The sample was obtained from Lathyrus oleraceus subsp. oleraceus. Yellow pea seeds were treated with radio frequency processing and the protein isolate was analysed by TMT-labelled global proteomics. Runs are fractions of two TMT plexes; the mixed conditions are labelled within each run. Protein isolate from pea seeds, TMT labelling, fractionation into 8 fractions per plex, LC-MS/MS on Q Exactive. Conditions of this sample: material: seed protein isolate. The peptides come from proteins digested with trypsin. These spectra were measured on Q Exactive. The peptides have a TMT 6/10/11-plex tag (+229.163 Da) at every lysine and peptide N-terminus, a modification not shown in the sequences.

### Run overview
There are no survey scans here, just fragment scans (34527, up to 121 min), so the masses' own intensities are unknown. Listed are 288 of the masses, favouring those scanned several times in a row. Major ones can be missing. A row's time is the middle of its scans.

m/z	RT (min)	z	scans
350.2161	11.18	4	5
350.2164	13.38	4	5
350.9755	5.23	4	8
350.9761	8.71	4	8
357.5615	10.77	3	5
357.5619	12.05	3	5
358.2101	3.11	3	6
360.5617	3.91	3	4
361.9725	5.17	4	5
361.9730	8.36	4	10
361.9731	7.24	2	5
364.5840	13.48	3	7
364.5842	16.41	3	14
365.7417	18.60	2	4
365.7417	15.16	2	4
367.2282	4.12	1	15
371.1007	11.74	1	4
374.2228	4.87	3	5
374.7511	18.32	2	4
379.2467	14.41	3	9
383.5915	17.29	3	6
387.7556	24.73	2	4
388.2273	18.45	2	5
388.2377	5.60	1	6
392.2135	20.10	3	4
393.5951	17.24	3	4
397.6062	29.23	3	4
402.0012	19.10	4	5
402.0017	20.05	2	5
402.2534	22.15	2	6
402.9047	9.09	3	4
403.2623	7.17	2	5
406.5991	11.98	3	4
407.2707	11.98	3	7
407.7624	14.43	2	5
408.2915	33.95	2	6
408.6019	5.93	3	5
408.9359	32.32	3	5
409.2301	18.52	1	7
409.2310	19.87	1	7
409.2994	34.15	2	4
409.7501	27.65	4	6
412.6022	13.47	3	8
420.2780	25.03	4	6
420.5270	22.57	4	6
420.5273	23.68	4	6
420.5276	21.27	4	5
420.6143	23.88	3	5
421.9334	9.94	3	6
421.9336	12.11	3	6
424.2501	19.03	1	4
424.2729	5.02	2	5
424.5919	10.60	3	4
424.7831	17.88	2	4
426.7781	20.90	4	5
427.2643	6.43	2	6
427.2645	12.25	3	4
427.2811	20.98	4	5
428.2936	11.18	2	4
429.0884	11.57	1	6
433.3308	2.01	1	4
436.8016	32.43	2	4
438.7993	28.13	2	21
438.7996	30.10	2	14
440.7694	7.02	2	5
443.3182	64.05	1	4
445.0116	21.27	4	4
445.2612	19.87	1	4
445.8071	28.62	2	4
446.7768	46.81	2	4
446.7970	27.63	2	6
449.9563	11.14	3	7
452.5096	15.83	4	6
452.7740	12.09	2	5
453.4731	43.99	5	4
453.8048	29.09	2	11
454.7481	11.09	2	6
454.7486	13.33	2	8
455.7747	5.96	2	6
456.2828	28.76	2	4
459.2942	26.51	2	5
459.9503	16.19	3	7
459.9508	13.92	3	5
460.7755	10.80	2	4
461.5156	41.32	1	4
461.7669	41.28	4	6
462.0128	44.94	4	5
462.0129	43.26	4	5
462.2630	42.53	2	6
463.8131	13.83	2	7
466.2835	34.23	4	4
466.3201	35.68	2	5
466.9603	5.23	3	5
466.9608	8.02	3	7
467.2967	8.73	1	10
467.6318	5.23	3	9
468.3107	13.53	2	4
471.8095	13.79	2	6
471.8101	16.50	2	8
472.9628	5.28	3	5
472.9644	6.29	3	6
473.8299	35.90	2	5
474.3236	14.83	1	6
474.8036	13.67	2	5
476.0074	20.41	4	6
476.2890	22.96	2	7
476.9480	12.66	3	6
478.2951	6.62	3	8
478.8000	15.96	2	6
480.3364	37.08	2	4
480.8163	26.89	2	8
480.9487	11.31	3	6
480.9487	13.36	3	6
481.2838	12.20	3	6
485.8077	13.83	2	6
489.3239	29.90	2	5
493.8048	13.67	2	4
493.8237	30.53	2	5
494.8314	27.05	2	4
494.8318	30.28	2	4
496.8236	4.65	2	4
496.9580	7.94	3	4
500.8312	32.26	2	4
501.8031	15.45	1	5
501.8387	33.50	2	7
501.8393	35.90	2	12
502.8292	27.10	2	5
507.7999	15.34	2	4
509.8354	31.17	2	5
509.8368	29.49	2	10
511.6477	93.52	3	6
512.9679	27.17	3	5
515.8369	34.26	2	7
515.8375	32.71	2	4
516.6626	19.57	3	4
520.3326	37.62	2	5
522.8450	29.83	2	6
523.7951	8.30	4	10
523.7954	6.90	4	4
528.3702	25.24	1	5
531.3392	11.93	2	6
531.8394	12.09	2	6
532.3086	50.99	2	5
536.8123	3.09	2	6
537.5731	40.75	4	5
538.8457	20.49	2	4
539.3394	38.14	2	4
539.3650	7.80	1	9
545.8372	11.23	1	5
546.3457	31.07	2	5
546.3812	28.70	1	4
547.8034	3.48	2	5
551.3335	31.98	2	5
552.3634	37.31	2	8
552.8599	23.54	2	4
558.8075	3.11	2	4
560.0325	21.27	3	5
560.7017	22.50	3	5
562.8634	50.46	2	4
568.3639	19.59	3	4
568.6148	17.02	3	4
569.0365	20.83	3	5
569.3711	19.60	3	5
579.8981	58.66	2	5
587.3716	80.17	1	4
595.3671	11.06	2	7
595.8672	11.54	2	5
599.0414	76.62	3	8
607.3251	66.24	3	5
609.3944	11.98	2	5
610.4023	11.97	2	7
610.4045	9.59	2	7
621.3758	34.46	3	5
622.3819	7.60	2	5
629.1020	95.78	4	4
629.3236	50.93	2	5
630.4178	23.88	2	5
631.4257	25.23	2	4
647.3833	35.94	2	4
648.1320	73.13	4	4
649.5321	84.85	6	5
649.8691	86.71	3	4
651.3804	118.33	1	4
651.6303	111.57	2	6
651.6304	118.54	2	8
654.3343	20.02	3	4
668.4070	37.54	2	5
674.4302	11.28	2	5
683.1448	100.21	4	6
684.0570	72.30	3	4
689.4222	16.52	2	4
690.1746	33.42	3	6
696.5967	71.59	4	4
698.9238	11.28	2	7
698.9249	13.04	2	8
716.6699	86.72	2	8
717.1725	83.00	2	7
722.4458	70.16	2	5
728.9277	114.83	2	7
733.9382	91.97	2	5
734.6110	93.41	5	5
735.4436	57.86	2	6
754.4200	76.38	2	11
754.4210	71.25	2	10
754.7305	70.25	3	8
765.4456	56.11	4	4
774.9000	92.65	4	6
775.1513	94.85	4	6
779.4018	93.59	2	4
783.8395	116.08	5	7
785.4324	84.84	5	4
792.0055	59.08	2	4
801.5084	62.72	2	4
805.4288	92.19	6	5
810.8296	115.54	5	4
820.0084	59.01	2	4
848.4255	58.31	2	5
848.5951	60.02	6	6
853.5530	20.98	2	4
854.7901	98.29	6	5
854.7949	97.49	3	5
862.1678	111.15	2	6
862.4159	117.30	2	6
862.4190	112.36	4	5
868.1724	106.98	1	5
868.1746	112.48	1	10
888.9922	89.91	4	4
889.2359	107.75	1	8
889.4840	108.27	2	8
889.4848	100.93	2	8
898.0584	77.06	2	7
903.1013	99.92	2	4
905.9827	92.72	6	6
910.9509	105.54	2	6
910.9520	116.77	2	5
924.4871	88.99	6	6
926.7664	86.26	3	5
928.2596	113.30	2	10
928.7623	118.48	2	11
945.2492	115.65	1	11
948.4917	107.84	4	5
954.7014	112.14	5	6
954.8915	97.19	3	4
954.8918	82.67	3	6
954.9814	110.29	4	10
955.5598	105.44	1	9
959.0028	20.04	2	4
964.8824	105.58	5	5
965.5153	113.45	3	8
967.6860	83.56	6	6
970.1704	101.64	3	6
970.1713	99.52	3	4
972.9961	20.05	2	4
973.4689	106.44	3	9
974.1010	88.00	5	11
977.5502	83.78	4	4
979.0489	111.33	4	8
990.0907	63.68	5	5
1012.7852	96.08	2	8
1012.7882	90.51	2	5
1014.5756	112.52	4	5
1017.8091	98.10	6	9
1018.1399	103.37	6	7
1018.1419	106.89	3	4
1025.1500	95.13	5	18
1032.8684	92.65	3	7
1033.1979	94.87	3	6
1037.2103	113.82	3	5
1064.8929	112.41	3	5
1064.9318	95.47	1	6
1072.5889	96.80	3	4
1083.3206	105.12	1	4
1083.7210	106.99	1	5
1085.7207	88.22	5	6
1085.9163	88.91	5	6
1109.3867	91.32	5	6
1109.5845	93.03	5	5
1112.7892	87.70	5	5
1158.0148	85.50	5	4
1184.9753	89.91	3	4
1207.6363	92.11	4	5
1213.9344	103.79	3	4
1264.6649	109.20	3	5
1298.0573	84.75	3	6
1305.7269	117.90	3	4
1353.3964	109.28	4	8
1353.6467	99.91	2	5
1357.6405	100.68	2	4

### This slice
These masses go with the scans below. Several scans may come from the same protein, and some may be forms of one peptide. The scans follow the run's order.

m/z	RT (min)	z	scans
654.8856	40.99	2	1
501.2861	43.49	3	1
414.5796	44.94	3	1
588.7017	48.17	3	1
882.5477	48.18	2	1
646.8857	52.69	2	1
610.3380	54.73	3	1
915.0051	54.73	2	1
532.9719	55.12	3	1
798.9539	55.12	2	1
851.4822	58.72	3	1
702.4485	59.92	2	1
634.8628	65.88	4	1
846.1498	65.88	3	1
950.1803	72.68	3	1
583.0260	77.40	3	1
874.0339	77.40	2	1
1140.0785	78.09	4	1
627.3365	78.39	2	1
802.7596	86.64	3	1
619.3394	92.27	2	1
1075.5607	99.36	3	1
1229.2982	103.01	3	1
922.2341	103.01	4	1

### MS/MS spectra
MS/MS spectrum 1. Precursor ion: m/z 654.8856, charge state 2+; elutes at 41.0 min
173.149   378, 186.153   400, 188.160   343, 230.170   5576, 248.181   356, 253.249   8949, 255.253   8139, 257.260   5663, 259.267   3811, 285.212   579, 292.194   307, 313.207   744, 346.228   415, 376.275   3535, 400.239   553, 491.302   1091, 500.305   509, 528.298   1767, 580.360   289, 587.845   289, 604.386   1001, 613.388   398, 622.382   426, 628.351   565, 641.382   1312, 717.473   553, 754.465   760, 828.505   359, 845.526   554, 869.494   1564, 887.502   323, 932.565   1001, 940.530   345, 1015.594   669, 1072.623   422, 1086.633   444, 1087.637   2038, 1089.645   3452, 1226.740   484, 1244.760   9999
Suggested sequence: M(+15.99)SQLLDK (confidence 90%)
Peak annotations:
376.275	y1
491.302	y2
604.386	y3
717.473	y4
845.526	y5
932.565	y6
828.505	y5-NH3
400.239	b2-CH4SO
528.298	b3-CH4SO
641.382	b4-CH4SO
754.465	b5-CH4SO
869.494	b6-CH4SO
230.170	cleaved tag

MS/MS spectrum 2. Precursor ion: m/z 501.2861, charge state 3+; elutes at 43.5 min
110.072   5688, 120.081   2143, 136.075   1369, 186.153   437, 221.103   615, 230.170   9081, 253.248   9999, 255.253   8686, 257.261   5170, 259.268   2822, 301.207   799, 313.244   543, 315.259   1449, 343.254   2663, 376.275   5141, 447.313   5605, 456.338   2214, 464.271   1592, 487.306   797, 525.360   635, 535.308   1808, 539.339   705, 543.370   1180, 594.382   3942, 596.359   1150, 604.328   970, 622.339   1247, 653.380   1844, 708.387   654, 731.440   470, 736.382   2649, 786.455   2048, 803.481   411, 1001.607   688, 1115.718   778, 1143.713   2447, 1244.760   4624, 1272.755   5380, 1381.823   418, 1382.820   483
Suggested sequence: AYASNLGGYK (confidence 99%)
Peak annotations:
376.275	y1
539.339	y2
596.359	y3
653.380	y4
301.207	b1
464.271	b2
535.308	b3
622.339	b4
736.382	b5
604.328	b4-H2O
708.387	a5
136.075	imm. Y
230.170	cleaved tag
Probably co-isolated: ILSQDKEHFAK, 4+, precursor 501.55. Ions: y2 447.313, b2 456.338, b3 543.370, y3 594.382, y4 731.440, b5 786.455, b6 1143.713, b7 1272.755

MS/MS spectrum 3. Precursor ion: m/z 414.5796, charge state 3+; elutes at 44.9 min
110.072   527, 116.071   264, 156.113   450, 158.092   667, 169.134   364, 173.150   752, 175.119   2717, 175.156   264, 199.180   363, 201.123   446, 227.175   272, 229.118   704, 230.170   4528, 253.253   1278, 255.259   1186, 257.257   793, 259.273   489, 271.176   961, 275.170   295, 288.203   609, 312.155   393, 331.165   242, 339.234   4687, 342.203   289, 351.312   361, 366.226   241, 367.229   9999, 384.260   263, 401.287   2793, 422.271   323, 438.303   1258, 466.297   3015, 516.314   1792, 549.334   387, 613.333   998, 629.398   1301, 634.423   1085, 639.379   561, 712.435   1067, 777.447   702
Suggested sequence: HVM(+15.99)LDLLR (confidence 99%)
Peak annotations:
175.119	y1
288.203	y2
401.287	y3
516.314	y4
629.398	y5
367.229	b1
466.297	b2
613.333	b3
158.092	y1-NH3
271.176	y2-NH3
384.260	y3-NH3
712.435	y6-CH4SO
549.334	b3-CH4SO
777.447	b5-CH4SO
339.234	a1
438.303	a2
199.180	int LL-CO
201.123	int LD-CO
227.175	int LL
229.118	int LD
342.203	int LDL
110.072	imm. H
230.170	cleaved tag

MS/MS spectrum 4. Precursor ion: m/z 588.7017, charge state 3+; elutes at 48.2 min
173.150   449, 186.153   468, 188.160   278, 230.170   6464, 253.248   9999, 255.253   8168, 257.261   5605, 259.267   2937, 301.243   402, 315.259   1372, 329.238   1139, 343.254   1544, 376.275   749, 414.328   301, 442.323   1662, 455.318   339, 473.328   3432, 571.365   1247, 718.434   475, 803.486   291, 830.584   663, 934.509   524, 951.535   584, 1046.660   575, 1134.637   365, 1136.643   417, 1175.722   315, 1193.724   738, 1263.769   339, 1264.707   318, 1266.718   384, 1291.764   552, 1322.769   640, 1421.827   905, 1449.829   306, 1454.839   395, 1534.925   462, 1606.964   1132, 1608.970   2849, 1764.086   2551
Suggested sequence: IVEFSEKPK (confidence 99%)
Peak annotations:
376.275	y1
473.328	y2
830.584	y3
1046.660	y5
1193.724	y6
1322.769	y7
1421.827	y8
343.254	b1
442.323	b2
571.365	b3
718.434	b4
934.509	b6
1291.764	b7
455.318	y2-H2O
1175.722	y6-H2O
315.259	a1
414.328	a2
1263.769	a7
1764.086	p
230.170	cleaved tag

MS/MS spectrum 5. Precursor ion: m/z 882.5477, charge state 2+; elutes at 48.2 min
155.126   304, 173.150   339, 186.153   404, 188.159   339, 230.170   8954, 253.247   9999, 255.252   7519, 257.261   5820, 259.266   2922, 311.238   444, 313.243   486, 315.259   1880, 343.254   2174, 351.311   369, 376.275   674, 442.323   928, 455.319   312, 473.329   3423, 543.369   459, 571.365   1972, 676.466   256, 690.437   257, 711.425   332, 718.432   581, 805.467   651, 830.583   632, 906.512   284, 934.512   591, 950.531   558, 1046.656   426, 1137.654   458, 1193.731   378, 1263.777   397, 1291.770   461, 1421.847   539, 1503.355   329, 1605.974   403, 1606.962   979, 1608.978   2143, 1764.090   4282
The same neutral mass as scan 4, at another charge and at about the same time. Shared peaks include scan 4's b6, b7, y1, y2, y3, y5, y6 and y8.
Suggested sequence: IVEFSEKPK (confidence 99%)
Peak annotations:
376.275	y1
473.329	y2
830.583	y3
1046.656	y5
1193.731	y6
1421.847	y8
711.425	y8 2+
343.254	b1
442.323	b2
571.365	b3
718.432	b4
805.467	b5
934.512	b6
1291.770	b7
455.319	y2-H2O
315.259	a1
543.369	a3
690.437	a4
906.512	a6
1263.777	a7
1764.090	p
230.170	cleaved tag

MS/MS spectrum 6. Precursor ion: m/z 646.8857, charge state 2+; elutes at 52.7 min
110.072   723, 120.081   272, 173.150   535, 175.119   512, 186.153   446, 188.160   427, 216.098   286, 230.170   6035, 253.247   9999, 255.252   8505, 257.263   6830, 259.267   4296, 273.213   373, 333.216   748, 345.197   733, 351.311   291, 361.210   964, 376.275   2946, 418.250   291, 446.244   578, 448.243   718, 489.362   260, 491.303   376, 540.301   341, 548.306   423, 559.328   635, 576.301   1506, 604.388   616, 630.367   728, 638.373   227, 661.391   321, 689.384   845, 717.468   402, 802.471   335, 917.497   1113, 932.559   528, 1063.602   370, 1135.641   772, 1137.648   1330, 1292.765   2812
Compared with scan 1, the neutral mass is about 16.00 Da lighter. The peaks in common include scan 1's y1, y2, y3, y4 and y6.
Suggested sequence: MSQLLDK (confidence 99%)
Peak annotations:
376.275	y1
491.303	y2
604.388	y3
717.468	y4
932.559	y6
361.210	b1
448.243	b2
576.301	b3
689.384	b4
802.471	b5
917.497	b6
333.216	a1
548.306	a3
661.391	a4
638.373	p-NH3 2+
1292.765	p
230.170	cleaved tag

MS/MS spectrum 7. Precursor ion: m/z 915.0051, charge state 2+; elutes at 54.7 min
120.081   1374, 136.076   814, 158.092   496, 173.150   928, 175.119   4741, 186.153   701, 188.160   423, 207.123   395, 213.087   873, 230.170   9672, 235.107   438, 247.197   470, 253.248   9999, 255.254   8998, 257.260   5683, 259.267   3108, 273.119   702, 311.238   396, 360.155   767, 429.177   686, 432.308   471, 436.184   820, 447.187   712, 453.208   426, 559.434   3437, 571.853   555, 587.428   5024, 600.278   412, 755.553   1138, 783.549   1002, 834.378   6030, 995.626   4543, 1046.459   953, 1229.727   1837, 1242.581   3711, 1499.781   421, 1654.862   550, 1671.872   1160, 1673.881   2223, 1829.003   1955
Suggested sequence: KPVPDFSFYDR (confidence 99%)
Peak annotations:
175.119	y1
453.208	y3
600.278	y4
834.378	y6
1046.459	y8
1242.581	y10
587.428	b1
783.549	b3
995.626	b5
571.853	b6 2+
1229.727	b7
158.092	y1-NH3
273.119	y2-NH3
436.184	y3-NH3
559.434	a1
755.553	a3
1829.003	p
213.087	int PD
235.107	int FS
360.155	int PDF
447.187	int PDFS
120.081	imm. F
136.076	imm. Y
230.170	cleaved tag

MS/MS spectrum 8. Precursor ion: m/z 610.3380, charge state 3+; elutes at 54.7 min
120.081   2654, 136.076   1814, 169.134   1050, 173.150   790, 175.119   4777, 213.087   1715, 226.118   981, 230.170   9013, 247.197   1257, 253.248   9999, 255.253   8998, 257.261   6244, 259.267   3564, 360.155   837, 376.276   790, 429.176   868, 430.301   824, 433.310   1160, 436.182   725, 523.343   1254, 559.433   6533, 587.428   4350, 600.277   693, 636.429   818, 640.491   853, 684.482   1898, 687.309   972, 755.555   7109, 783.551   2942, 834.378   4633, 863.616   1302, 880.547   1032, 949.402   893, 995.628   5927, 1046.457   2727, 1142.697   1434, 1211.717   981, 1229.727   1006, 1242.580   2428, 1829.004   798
The same neutral mass as scan 7, in a different charge state and at about the same time. Shared peaks include that scan's b3, b5, b7, y1, y4, y6, y8 and y10.
Suggested sequence: KPVPDFSFYDR (confidence 99%)
Peak annotations:
175.119	y1
600.277	y4
687.309	y5
834.378	y6
949.402	y7
1046.457	y8
1242.580	y10
587.428	b1
684.482	b2
783.551	b3
995.628	b5
1142.697	b6
1229.727	b7
436.182	y3-NH3
1211.717	b7-H2O
559.433	a1
755.555	a3
1829.004	p
213.087	int PD
360.155	int PDF
120.081	imm. F
136.076	imm. Y
230.170	cleaved tag

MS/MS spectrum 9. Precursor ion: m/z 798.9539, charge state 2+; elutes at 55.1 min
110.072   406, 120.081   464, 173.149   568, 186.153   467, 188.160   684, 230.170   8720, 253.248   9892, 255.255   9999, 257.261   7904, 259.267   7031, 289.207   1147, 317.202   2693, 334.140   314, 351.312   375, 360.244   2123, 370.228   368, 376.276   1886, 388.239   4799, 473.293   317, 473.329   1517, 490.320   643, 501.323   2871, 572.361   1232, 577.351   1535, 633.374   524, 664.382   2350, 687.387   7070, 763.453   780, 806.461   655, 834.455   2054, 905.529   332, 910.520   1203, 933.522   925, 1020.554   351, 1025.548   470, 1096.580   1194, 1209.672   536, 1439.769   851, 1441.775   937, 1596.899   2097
Suggested sequence: SAIADFVSSNK (confidence 99%)
Peak annotations:
376.276	y1
490.320	y2
577.351	y3
664.382	y4
763.453	y5
910.520	y6
1025.548	y7
1096.580	y8
1209.672	y9
317.202	b1
388.239	b2
501.323	b3
572.361	b4
687.387	b5
834.455	b6
933.522	b7
1020.554	b8
473.293	y2-NH3
370.228	b2-H2O
289.207	a1
360.244	a2
473.329	a3
806.461	a6
905.529	a7
1596.899	p
334.140	int ADF
120.081	imm. F
230.170	cleaved tag

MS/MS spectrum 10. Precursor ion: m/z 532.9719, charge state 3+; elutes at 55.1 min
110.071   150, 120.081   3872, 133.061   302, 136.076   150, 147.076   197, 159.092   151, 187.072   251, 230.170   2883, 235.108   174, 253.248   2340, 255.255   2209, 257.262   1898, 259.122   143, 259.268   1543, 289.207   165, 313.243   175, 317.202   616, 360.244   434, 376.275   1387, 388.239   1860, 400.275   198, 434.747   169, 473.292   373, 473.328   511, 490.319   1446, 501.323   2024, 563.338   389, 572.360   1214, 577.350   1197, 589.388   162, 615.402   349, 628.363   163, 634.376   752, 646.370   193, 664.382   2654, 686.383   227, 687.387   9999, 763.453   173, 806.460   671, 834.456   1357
The same neutral mass as scan 9, at another charge and at about the same time. The peaks in common include scan 9's b4, b5, b6, y1, y2, y3, y4 and y5.
Suggested sequence: SAIADFVSSNK (confidence 99%)
Peak annotations:
376.275	y1
490.319	y2
577.350	y3
664.382	y4
763.453	y5
317.202	b1
388.239	b2
501.323	b3
572.360	b4
687.387	b5
834.456	b6
473.292	y2-NH3
646.370	y4-H2O
289.207	a1
360.244	a2
473.328	a3
806.460	a6
187.072	int AD
120.081	imm. F
230.170	cleaved tag

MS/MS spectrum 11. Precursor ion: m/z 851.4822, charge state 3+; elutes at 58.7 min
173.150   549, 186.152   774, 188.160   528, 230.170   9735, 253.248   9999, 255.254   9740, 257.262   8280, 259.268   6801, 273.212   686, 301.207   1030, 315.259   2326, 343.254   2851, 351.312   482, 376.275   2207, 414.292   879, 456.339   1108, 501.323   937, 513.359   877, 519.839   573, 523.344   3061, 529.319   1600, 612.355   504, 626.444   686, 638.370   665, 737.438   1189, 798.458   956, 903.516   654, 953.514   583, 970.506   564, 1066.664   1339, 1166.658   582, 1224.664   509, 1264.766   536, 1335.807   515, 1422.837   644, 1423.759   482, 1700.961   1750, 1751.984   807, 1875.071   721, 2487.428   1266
Suggested sequence: IGEM(+15.99)PKPTASITDVDFK (confidence 99%)
Peak annotations:
376.275	y1
523.344	y2
638.370	y3
737.438	y4
953.514	y6
1224.664	y9
343.254	b1
529.319	b3
1700.961	b12
612.355	b4-CH4SO
1066.664	b6-CH4SO
1264.766	b8-CH4SO
1335.807	b9-CH4SO
1422.837	b10-CH4SO
1751.984	b13-CH4SO
315.259	a1
501.323	a3
230.170	cleaved tag

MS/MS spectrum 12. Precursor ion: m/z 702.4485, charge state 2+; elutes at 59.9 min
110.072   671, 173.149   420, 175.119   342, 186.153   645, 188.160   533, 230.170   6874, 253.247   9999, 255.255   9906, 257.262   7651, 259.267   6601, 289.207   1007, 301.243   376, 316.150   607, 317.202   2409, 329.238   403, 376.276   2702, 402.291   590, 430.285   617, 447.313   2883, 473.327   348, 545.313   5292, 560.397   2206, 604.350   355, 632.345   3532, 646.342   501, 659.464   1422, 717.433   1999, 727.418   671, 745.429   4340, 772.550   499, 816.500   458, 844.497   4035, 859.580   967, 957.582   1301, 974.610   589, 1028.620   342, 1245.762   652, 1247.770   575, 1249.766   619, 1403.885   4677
Suggested sequence: SIDSIVIAK (confidence 50%) or SIDSLVIAK (confidence 50%)
Peak annotations, assuming the first:
376.276	y1
447.313	y2
560.397	y3
659.464	y4
772.550	y5
859.580	y6
974.610	y7
317.202	b1
430.285	b2
545.313	b3
632.345	b4
745.429	b5
844.497	b6
957.582	b7
1028.620	b8
727.418	b5-H2O
289.207	a1
402.291	a2
604.350	a4
717.433	a5
816.500	a6
1403.885	p
316.150	int IDS
230.170	cleaved tag

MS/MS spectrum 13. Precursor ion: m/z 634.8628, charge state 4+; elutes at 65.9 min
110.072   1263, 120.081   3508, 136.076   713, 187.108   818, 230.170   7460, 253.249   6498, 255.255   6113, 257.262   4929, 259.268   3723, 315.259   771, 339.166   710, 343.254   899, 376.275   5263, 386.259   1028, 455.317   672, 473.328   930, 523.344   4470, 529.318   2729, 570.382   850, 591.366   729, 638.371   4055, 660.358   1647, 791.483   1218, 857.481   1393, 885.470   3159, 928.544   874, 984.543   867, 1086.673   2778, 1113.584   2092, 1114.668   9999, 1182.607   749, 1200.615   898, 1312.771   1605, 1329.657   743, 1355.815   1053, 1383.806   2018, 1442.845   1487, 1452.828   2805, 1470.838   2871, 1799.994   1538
Compared with scan 11, this peptide measures about 16.00 Da lighter. Recurring here: scan 11's b1, b3, y1, y2 and y3.
Suggested sequence: IGEMPKPTASITDVDFK (confidence 99%)
Peak annotations:
376.275	y1
523.344	y2
638.371	y3
343.254	b1
529.318	b3
660.358	b4
1114.668	b6
1312.771	b8
1383.806	b9
1470.838	b10
1799.994	b13
1452.828	b10-H2O
315.259	a1
1086.673	a6
1355.815	a9
1442.845	a10
455.317	int PK
120.081	imm. F
230.170	cleaved tag

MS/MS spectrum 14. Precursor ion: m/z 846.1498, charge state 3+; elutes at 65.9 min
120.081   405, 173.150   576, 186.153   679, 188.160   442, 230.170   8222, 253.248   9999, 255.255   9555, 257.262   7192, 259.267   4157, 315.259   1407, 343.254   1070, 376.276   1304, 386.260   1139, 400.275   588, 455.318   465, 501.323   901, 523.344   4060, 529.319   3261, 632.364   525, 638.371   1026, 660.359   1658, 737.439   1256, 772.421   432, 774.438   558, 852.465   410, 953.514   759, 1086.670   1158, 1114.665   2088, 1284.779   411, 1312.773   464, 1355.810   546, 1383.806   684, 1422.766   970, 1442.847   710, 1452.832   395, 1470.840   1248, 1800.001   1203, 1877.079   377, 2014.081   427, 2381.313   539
The same neutral mass as scan 13, in a different charge state and at about the same time. Recurring here: that scan's b6, b8, b9, b10, b13, y1, y2 and y3.
Suggested sequence: IGEMPKPTASITDVDFK (confidence 99%)
Peak annotations:
376.276	y1
523.344	y2
638.371	y3
737.439	y4
852.465	y5
953.514	y6
1422.766	y11
1877.079	y13
343.254	b1
400.275	b2
529.319	b3
660.359	b4
1114.665	b6
1312.773	b8
1383.806	b9
1470.840	b10
1800.001	b13
2014.081	b15
1452.832	b10-H2O
315.259	a1
501.323	a3
632.364	a4
1086.670	a6
1284.779	a8
1355.810	a9
1442.847	a10
120.081	imm. F
230.170	cleaved tag

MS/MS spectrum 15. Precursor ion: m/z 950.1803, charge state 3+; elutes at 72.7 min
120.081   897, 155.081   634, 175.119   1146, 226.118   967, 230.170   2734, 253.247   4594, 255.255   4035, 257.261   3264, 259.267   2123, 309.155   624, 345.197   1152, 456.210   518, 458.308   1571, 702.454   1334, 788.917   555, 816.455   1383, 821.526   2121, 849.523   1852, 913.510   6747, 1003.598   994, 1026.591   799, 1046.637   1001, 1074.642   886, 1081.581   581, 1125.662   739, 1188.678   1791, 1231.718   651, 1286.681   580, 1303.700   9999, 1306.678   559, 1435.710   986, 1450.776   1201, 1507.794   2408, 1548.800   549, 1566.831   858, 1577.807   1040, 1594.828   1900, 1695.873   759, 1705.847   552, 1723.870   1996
Suggested sequence: DKFPGANDFGSEVIPGATELGLR (confidence 99%)
Peak annotations:
175.119	y1
458.308	y4
816.455	y8
913.510	y9
1026.591	y10
1125.662	y11
345.197	b1
702.454	b2
849.523	b3
1003.598	b5
1074.642	b6
1188.678	b7
1303.700	b8
1450.776	b9
1507.794	b10
1594.828	b11
1723.870	b12
1286.681	b8-NH3
1577.807	b11-NH3
788.917	b11-H2O 2+
1705.847	b12-H2O
821.526	a3
1046.637	a6
1566.831	a11
1695.873	a12
155.081	int PG
226.118	int PGA
456.210	int PGATE
120.081	imm. F
230.170	cleaved tag

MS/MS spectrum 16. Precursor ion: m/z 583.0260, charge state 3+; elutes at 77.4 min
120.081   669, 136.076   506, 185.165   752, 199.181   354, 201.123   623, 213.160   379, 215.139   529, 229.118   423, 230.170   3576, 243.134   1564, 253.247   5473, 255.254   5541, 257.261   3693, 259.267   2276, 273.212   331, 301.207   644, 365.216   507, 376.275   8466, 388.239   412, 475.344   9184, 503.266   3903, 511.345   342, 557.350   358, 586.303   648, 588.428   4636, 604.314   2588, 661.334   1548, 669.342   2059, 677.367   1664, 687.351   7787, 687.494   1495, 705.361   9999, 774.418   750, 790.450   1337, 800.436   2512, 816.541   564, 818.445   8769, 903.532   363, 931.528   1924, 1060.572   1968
Suggested sequence: ASDTTLLEVLVK (confidence 99%)
Peak annotations:
376.275	y1
475.344	y2
588.428	y3
687.494	y4
816.541	y5
301.207	b1
388.239	b2
503.266	b3
604.314	b4
705.361	b5
818.445	b6
931.528	b7
1060.572	b8
586.303	b4-H2O
687.351	b5-H2O
800.436	b6-H2O
273.212	a1
677.367	a5
790.450	a6
903.532	a7
185.165	int VL-CO
201.123	int EV-CO
213.160	int VL
215.139	int TL
229.118	int EV
243.134	int LE
230.170	cleaved tag

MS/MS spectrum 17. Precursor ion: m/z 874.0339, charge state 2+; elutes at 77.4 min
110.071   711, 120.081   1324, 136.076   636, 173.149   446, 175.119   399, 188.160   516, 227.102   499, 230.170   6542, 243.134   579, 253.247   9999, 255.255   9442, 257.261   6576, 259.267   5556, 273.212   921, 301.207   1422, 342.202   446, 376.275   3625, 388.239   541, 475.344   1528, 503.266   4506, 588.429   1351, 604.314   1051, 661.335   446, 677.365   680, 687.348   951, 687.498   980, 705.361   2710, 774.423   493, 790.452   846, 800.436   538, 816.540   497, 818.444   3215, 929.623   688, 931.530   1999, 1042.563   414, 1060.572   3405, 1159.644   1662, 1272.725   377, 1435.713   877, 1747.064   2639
Same neutral mass as scan 16, at another charge and at about the same time. The peaks in common include scan 16's b6, b7, b8, y1, y2, y3, y4 and y5.
Suggested sequence: ASDTTLLEVLVK (confidence 99%)
Peak annotations:
376.275	y1
475.344	y2
588.429	y3
687.498	y4
816.540	y5
929.623	y6
301.207	b1
388.239	b2
503.266	b3
604.314	b4
705.361	b5
818.444	b6
931.530	b7
1060.572	b8
1159.644	b9
1272.725	b10
687.348	b5-H2O
800.436	b6-H2O
1042.563	b8-H2O
273.212	a1
677.365	a5
790.452	a6
1747.064	p
342.202	int LEV
230.170	cleaved tag

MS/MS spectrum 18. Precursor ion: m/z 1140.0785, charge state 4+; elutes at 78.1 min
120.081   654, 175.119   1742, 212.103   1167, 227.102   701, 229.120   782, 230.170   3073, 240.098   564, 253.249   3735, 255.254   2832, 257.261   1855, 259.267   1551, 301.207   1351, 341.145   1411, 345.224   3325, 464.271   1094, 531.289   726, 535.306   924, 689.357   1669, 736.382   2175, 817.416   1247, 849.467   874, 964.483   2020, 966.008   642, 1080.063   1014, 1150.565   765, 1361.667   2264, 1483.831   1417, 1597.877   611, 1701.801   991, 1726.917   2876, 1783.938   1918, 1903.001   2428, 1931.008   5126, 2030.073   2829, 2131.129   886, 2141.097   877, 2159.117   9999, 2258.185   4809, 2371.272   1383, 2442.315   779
Compared with scan 2, the neutral mass is about 3055.45 Da heavier. Shared peaks include that scan's b1, b2, b3 and b5.
Suggested sequence: AYASNLGGYKNEGFVEVLAAQQSPENPNWFQGTADAVR (confidence 99%)
Peak annotations:
175.119	y1
345.224	y3
531.289	y5
689.357	y7
817.416	y8
964.483	y9
1150.565	y10
1361.667	y12
1701.801	y15
301.207	b1
464.271	b2
535.306	b3
736.382	b5
849.467	b6
1483.831	b10
1597.877	b11
1726.917	b12
1783.938	b13
1931.008	b14
966.008	b14 2+
2030.073	b15
2159.117	b16
1080.063	b16 2+
2258.185	b17
2371.272	b18
2442.315	b19
2141.097	b16-H2O
1903.001	a14
2131.129	a16
212.103	int NP
227.102	int PE
229.120	int VE
341.145	int PEN
120.081	imm. F
230.170	cleaved tag

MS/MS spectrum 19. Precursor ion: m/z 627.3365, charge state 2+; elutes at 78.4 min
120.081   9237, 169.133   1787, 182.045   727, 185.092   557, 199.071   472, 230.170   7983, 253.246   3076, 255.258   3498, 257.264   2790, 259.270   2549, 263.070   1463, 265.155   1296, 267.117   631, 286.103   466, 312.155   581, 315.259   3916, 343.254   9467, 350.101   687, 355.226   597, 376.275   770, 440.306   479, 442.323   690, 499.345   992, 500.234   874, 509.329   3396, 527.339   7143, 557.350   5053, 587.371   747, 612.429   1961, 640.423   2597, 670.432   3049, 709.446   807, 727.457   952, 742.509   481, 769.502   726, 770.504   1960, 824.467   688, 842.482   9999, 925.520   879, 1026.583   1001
Suggested sequence: LPSLSDM(+15.99)FV (confidence 99%)
Peak annotations:
265.155	y2
343.254	b1
440.306	b2
527.339	b3
640.423	b4
727.457	b5
842.482	b6
509.329	b3-H2O
709.446	b5-H2O
824.467	b6-H2O
925.520	b7-CH4SO
315.259	a1
499.345	a3
612.429	a4
185.092	int PS
263.070	int DM(+15.99)
350.101	int SDM(+15.99)
500.234	int PSLSD
120.081	imm. F
230.170	cleaved tag

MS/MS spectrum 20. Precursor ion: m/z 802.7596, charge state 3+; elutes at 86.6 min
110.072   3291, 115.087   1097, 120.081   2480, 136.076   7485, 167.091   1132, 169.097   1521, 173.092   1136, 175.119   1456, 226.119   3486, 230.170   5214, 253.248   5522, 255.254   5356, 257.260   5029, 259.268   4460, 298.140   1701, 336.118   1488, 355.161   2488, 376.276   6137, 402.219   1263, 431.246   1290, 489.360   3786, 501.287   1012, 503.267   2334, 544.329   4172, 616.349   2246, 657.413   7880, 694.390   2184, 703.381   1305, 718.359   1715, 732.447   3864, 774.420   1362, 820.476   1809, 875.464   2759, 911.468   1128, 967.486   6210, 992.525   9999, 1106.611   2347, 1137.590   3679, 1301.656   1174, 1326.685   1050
Suggested sequence: NSLLYGDLYGIGSEASTIFR at M+1 (confidence 90%)
Peak annotations:
175.119	y1
694.390	y6
967.486	y9
1137.590	y11
431.246	b2
544.329	b3
657.413	b4
820.476	b5
992.525	b7
336.118	int YGD
120.081	imm. F
136.076	imm. Y
230.170	cleaved tag

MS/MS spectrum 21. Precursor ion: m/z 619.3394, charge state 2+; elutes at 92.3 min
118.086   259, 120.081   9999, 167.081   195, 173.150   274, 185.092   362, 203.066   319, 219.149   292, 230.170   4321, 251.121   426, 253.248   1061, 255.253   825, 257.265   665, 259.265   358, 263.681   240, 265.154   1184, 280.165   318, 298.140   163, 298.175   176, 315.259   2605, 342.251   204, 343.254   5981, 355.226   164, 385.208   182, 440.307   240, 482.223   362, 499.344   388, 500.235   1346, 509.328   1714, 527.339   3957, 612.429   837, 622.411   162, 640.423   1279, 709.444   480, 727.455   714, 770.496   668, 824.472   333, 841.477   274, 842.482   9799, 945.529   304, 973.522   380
Compared with scan 19, the neutral mass is about 15.99 Da lighter. Shared peaks include that scan's b1, b2, b3, b4, b5, b6 and y2.
Suggested sequence: LPSLSDMFV (confidence 99%)
Peak annotations:
118.086	y1
265.154	y2
343.254	b1
440.307	b2
527.339	b3
640.423	b4
727.455	b5
842.482	b6
973.522	b7
509.328	b3-H2O
622.411	b4-H2O
709.444	b5-H2O
824.472	b6-H2O
315.259	a1
499.344	a3
612.429	a4
945.529	a7
167.081	int PS-H2O
185.092	int PS
203.066	int SD
280.165	int PSL-H2O
298.175	int PSL
385.208	int PSLS
500.235	int PSLSD
120.081	imm. F
230.170	cleaved tag

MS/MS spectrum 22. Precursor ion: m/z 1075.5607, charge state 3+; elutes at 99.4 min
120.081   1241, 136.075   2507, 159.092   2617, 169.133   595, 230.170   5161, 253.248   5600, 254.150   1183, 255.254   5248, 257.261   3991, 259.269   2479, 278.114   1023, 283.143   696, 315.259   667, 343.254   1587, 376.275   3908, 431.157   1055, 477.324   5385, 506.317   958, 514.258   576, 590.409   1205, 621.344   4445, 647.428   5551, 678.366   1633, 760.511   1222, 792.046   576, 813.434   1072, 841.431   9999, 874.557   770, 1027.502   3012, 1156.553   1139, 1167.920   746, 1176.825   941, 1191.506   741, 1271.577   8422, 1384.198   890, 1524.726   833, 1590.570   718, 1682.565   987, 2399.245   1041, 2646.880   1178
Suggested sequence: LYDGYWEDIGTIEAFYNANLGITK (confidence 99%)
Peak annotations:
376.275	y1
477.324	y2
590.409	y3
647.428	y4
760.511	y5
874.557	y6
343.254	b1
506.317	b2
621.344	b3
678.366	b4
841.431	b5
1027.502	b6
1156.553	b7
1271.577	b8
1524.726	b11-H2O
315.259	a1
813.434	a5
278.114	int YN
431.157	int WED
120.081	imm. F
136.075	imm. Y
159.092	imm. W
230.170	cleaved tag

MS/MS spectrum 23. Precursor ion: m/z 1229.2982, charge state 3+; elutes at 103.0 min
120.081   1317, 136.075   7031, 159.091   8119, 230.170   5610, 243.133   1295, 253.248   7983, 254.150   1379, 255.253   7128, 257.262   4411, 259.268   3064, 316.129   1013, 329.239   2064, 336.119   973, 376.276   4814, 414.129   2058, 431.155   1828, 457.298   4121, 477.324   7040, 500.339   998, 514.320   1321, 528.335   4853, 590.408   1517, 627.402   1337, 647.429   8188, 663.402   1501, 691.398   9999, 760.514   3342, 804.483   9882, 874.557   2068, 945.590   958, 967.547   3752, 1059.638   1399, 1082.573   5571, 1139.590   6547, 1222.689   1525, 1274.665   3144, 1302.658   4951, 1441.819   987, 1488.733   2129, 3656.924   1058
Compared with scan 22, this peptide measures about 461.21 Da heavier. Recurring here: that scan's y1, y2, y3, y4, y5 and y6. Shifted by that mass: that scan's b1 to 804.483 (b5 here), b2 to 967.547 (b6 here), b3 to 1082.573 (b7 here), b4 to 1139.590 (b8 here), b5 to 1302.658 (b9 here).
Suggested sequence: VQAYLYDGYWEDIGTIEAFYNANLGITK (confidence 99%)
Peak annotations:
376.276	y1
477.324	y2
590.408	y3
647.429	y4
760.514	y5
874.557	y6
945.590	y7
1059.638	y8
329.239	b1
457.298	b2
528.335	b3
691.398	b4
804.483	b5
967.547	b6
1082.573	b7
1139.590	b8
1302.658	b9
1488.733	b10
500.339	a3
663.402	a4
1274.665	a9
243.133	int IE
316.129	int WE
336.119	int YDG
431.155	int WED
120.081	imm. F
136.075	imm. Y
159.091	imm. W
230.170	cleaved tag

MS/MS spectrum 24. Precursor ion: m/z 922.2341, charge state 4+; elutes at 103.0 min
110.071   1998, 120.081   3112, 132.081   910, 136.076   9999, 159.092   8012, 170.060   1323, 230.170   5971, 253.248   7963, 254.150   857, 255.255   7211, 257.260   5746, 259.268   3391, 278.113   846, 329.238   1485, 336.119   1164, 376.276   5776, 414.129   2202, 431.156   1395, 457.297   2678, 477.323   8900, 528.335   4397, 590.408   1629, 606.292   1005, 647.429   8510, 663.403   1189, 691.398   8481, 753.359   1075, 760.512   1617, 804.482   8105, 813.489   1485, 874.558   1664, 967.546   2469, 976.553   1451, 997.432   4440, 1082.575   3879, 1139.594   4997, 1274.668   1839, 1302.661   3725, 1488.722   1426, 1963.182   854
The same neutral mass as scan 23, in a different charge state and at about the same time. Recurring here: scan 23's b8, b9, y1, y2, y3, y4, y5 and y6.
Suggested sequence: VQAYLYDGYWEDIGTIEAFYNANLGITK (confidence 90%)
Peak annotations:
376.276	y1
477.323	y2
590.408	y3
647.429	y4
760.512	y5
874.558	y6
329.238	b1
457.297	b2
528.335	b3
691.398	b4
804.482	b5
967.546	b6
1082.575	b7
1139.594	b8
1302.661	b9
663.403	a4
1274.668	a9
278.113	int YN
336.119	int YDG
431.156	int WED
120.081	imm. F
136.076	imm. Y
159.092	imm. W
230.170	cleaved tag

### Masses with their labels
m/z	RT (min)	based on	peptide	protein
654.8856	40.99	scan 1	M(+15.99)SQLLDK	Water stress and hypersensitive response domain-containing protein (A0A9D4XWR6)
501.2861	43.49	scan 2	AYASNLGGYK	Glucose-1-phosphate adenylyltransferase (A0A9D5AFT4)
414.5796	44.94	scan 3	HVM(+15.99)LDLLR	Glucose-1-phosphate adenylyltransferase (A0A9D5AFT4)
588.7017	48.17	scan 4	IVEFSEKPK	Glucose-1-phosphate adenylyltransferase (A0A9D5AFT4)
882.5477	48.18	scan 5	IVEFSEKPK	Glucose-1-phosphate adenylyltransferase (A0A9D5AFT4)
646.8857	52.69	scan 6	MSQLLDK	Water stress and hypersensitive response domain-containing protein (A0A9D4XWR6)
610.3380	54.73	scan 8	KPVPDFSFYDR	Glucose-1-phosphate adenylyltransferase (A0A9D5AFT4)
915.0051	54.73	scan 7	KPVPDFSFYDR	Glucose-1-phosphate adenylyltransferase (A0A9D5AFT4)
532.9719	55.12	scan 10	SAIADFVSSNK	Protein disulfide-isomerase (A0A9D4X3V5)
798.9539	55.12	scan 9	SAIADFVSSNK	Protein disulfide-isomerase (A0A9D4X3V5)
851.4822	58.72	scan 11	IGEM(+15.99)PKPTASITDVDFK	Water stress and hypersensitive response domain-containing protein (A0A9D4XWR6)
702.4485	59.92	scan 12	SIDSIVIAK (I or L uncertain)	Protein disulfide-isomerase (A0A9D4X3V5)
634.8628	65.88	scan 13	IGEMPKPTASITDVDFK	Water stress and hypersensitive response domain-containing protein (A0A9D4XWR6)
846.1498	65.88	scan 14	IGEMPKPTASITDVDFK	Water stress and hypersensitive response domain-containing protein (A0A9D4XWR6)
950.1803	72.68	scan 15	DKFPGANDFGSEVIPGATELGLR	Glucose-1-phosphate adenylyltransferase (A0A9D5AFT4)
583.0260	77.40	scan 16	ASDTTLLEVLVK	Water stress and hypersensitive response domain-containing protein (A0A9D4XWR6)
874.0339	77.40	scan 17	ASDTTLLEVLVK	Water stress and hypersensitive response domain-containing protein (A0A9D4XWR6)
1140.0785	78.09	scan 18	AYASNLGGYKNEGFVEVLAAQQSPENPNWFQGTADAVR	Glucose-1-phosphate adenylyltransferase (A0A9D5AFT4)
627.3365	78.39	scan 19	LPSLSDM(+15.99)FV	Water stress and hypersensitive response domain-containing protein (A0A9D4XWR6)
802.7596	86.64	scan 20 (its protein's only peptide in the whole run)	NSLLYGDLYGIGSEASTIFR at M+1	Saccharopine dehydrogenase (NAD(+), L-glutamate-forming) (A0A9D4XAT3) (rests on one peptide)
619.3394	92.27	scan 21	LPSLSDMFV	Water stress and hypersensitive response domain-containing protein (A0A9D4XWR6)
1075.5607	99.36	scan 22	LYDGYWEDIGTIEAFYNANLGITK	Glucose-1-phosphate adenylyltransferase (A0A9D5AFT4)
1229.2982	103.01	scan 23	VQAYLYDGYWEDIGTIEAFYNANLGITK	Glucose-1-phosphate adenylyltransferase (A0A9D5AFT4)
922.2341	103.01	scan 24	VQAYLYDGYWEDIGTIEAFYNANLGITK	Glucose-1-phosphate adenylyltransferase (A0A9D5AFT4)

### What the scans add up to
- Scans 1, 6, 11, 13, 14, 16, 17, 19 and 21: 4 peptides of Water stress and hypersensitive response domain-containing protein (KIW84_033486, A0A9D4XWR6). These scans cover residues 4-10, 19-35, 87-98 and 147-155 of its 155 residues.
- Scans 2, 3, 4, 5, 7, 8, 15, 18, 22, 23 and 24: 8 peptides of Glucose-1-phosphate adenylyltransferase (KIW84_053106, A0A9D5AFT4). These scans cover residues 153-190, 257-265 and 303-372 of its 516 residues.
- Scans 9, 10 and 12: 2 peptides of Protein disulfide-isomerase (KIW84_057702, A0A9D4X3V5). These scans cover residues 277-287 and 466-474 of its 568 residues.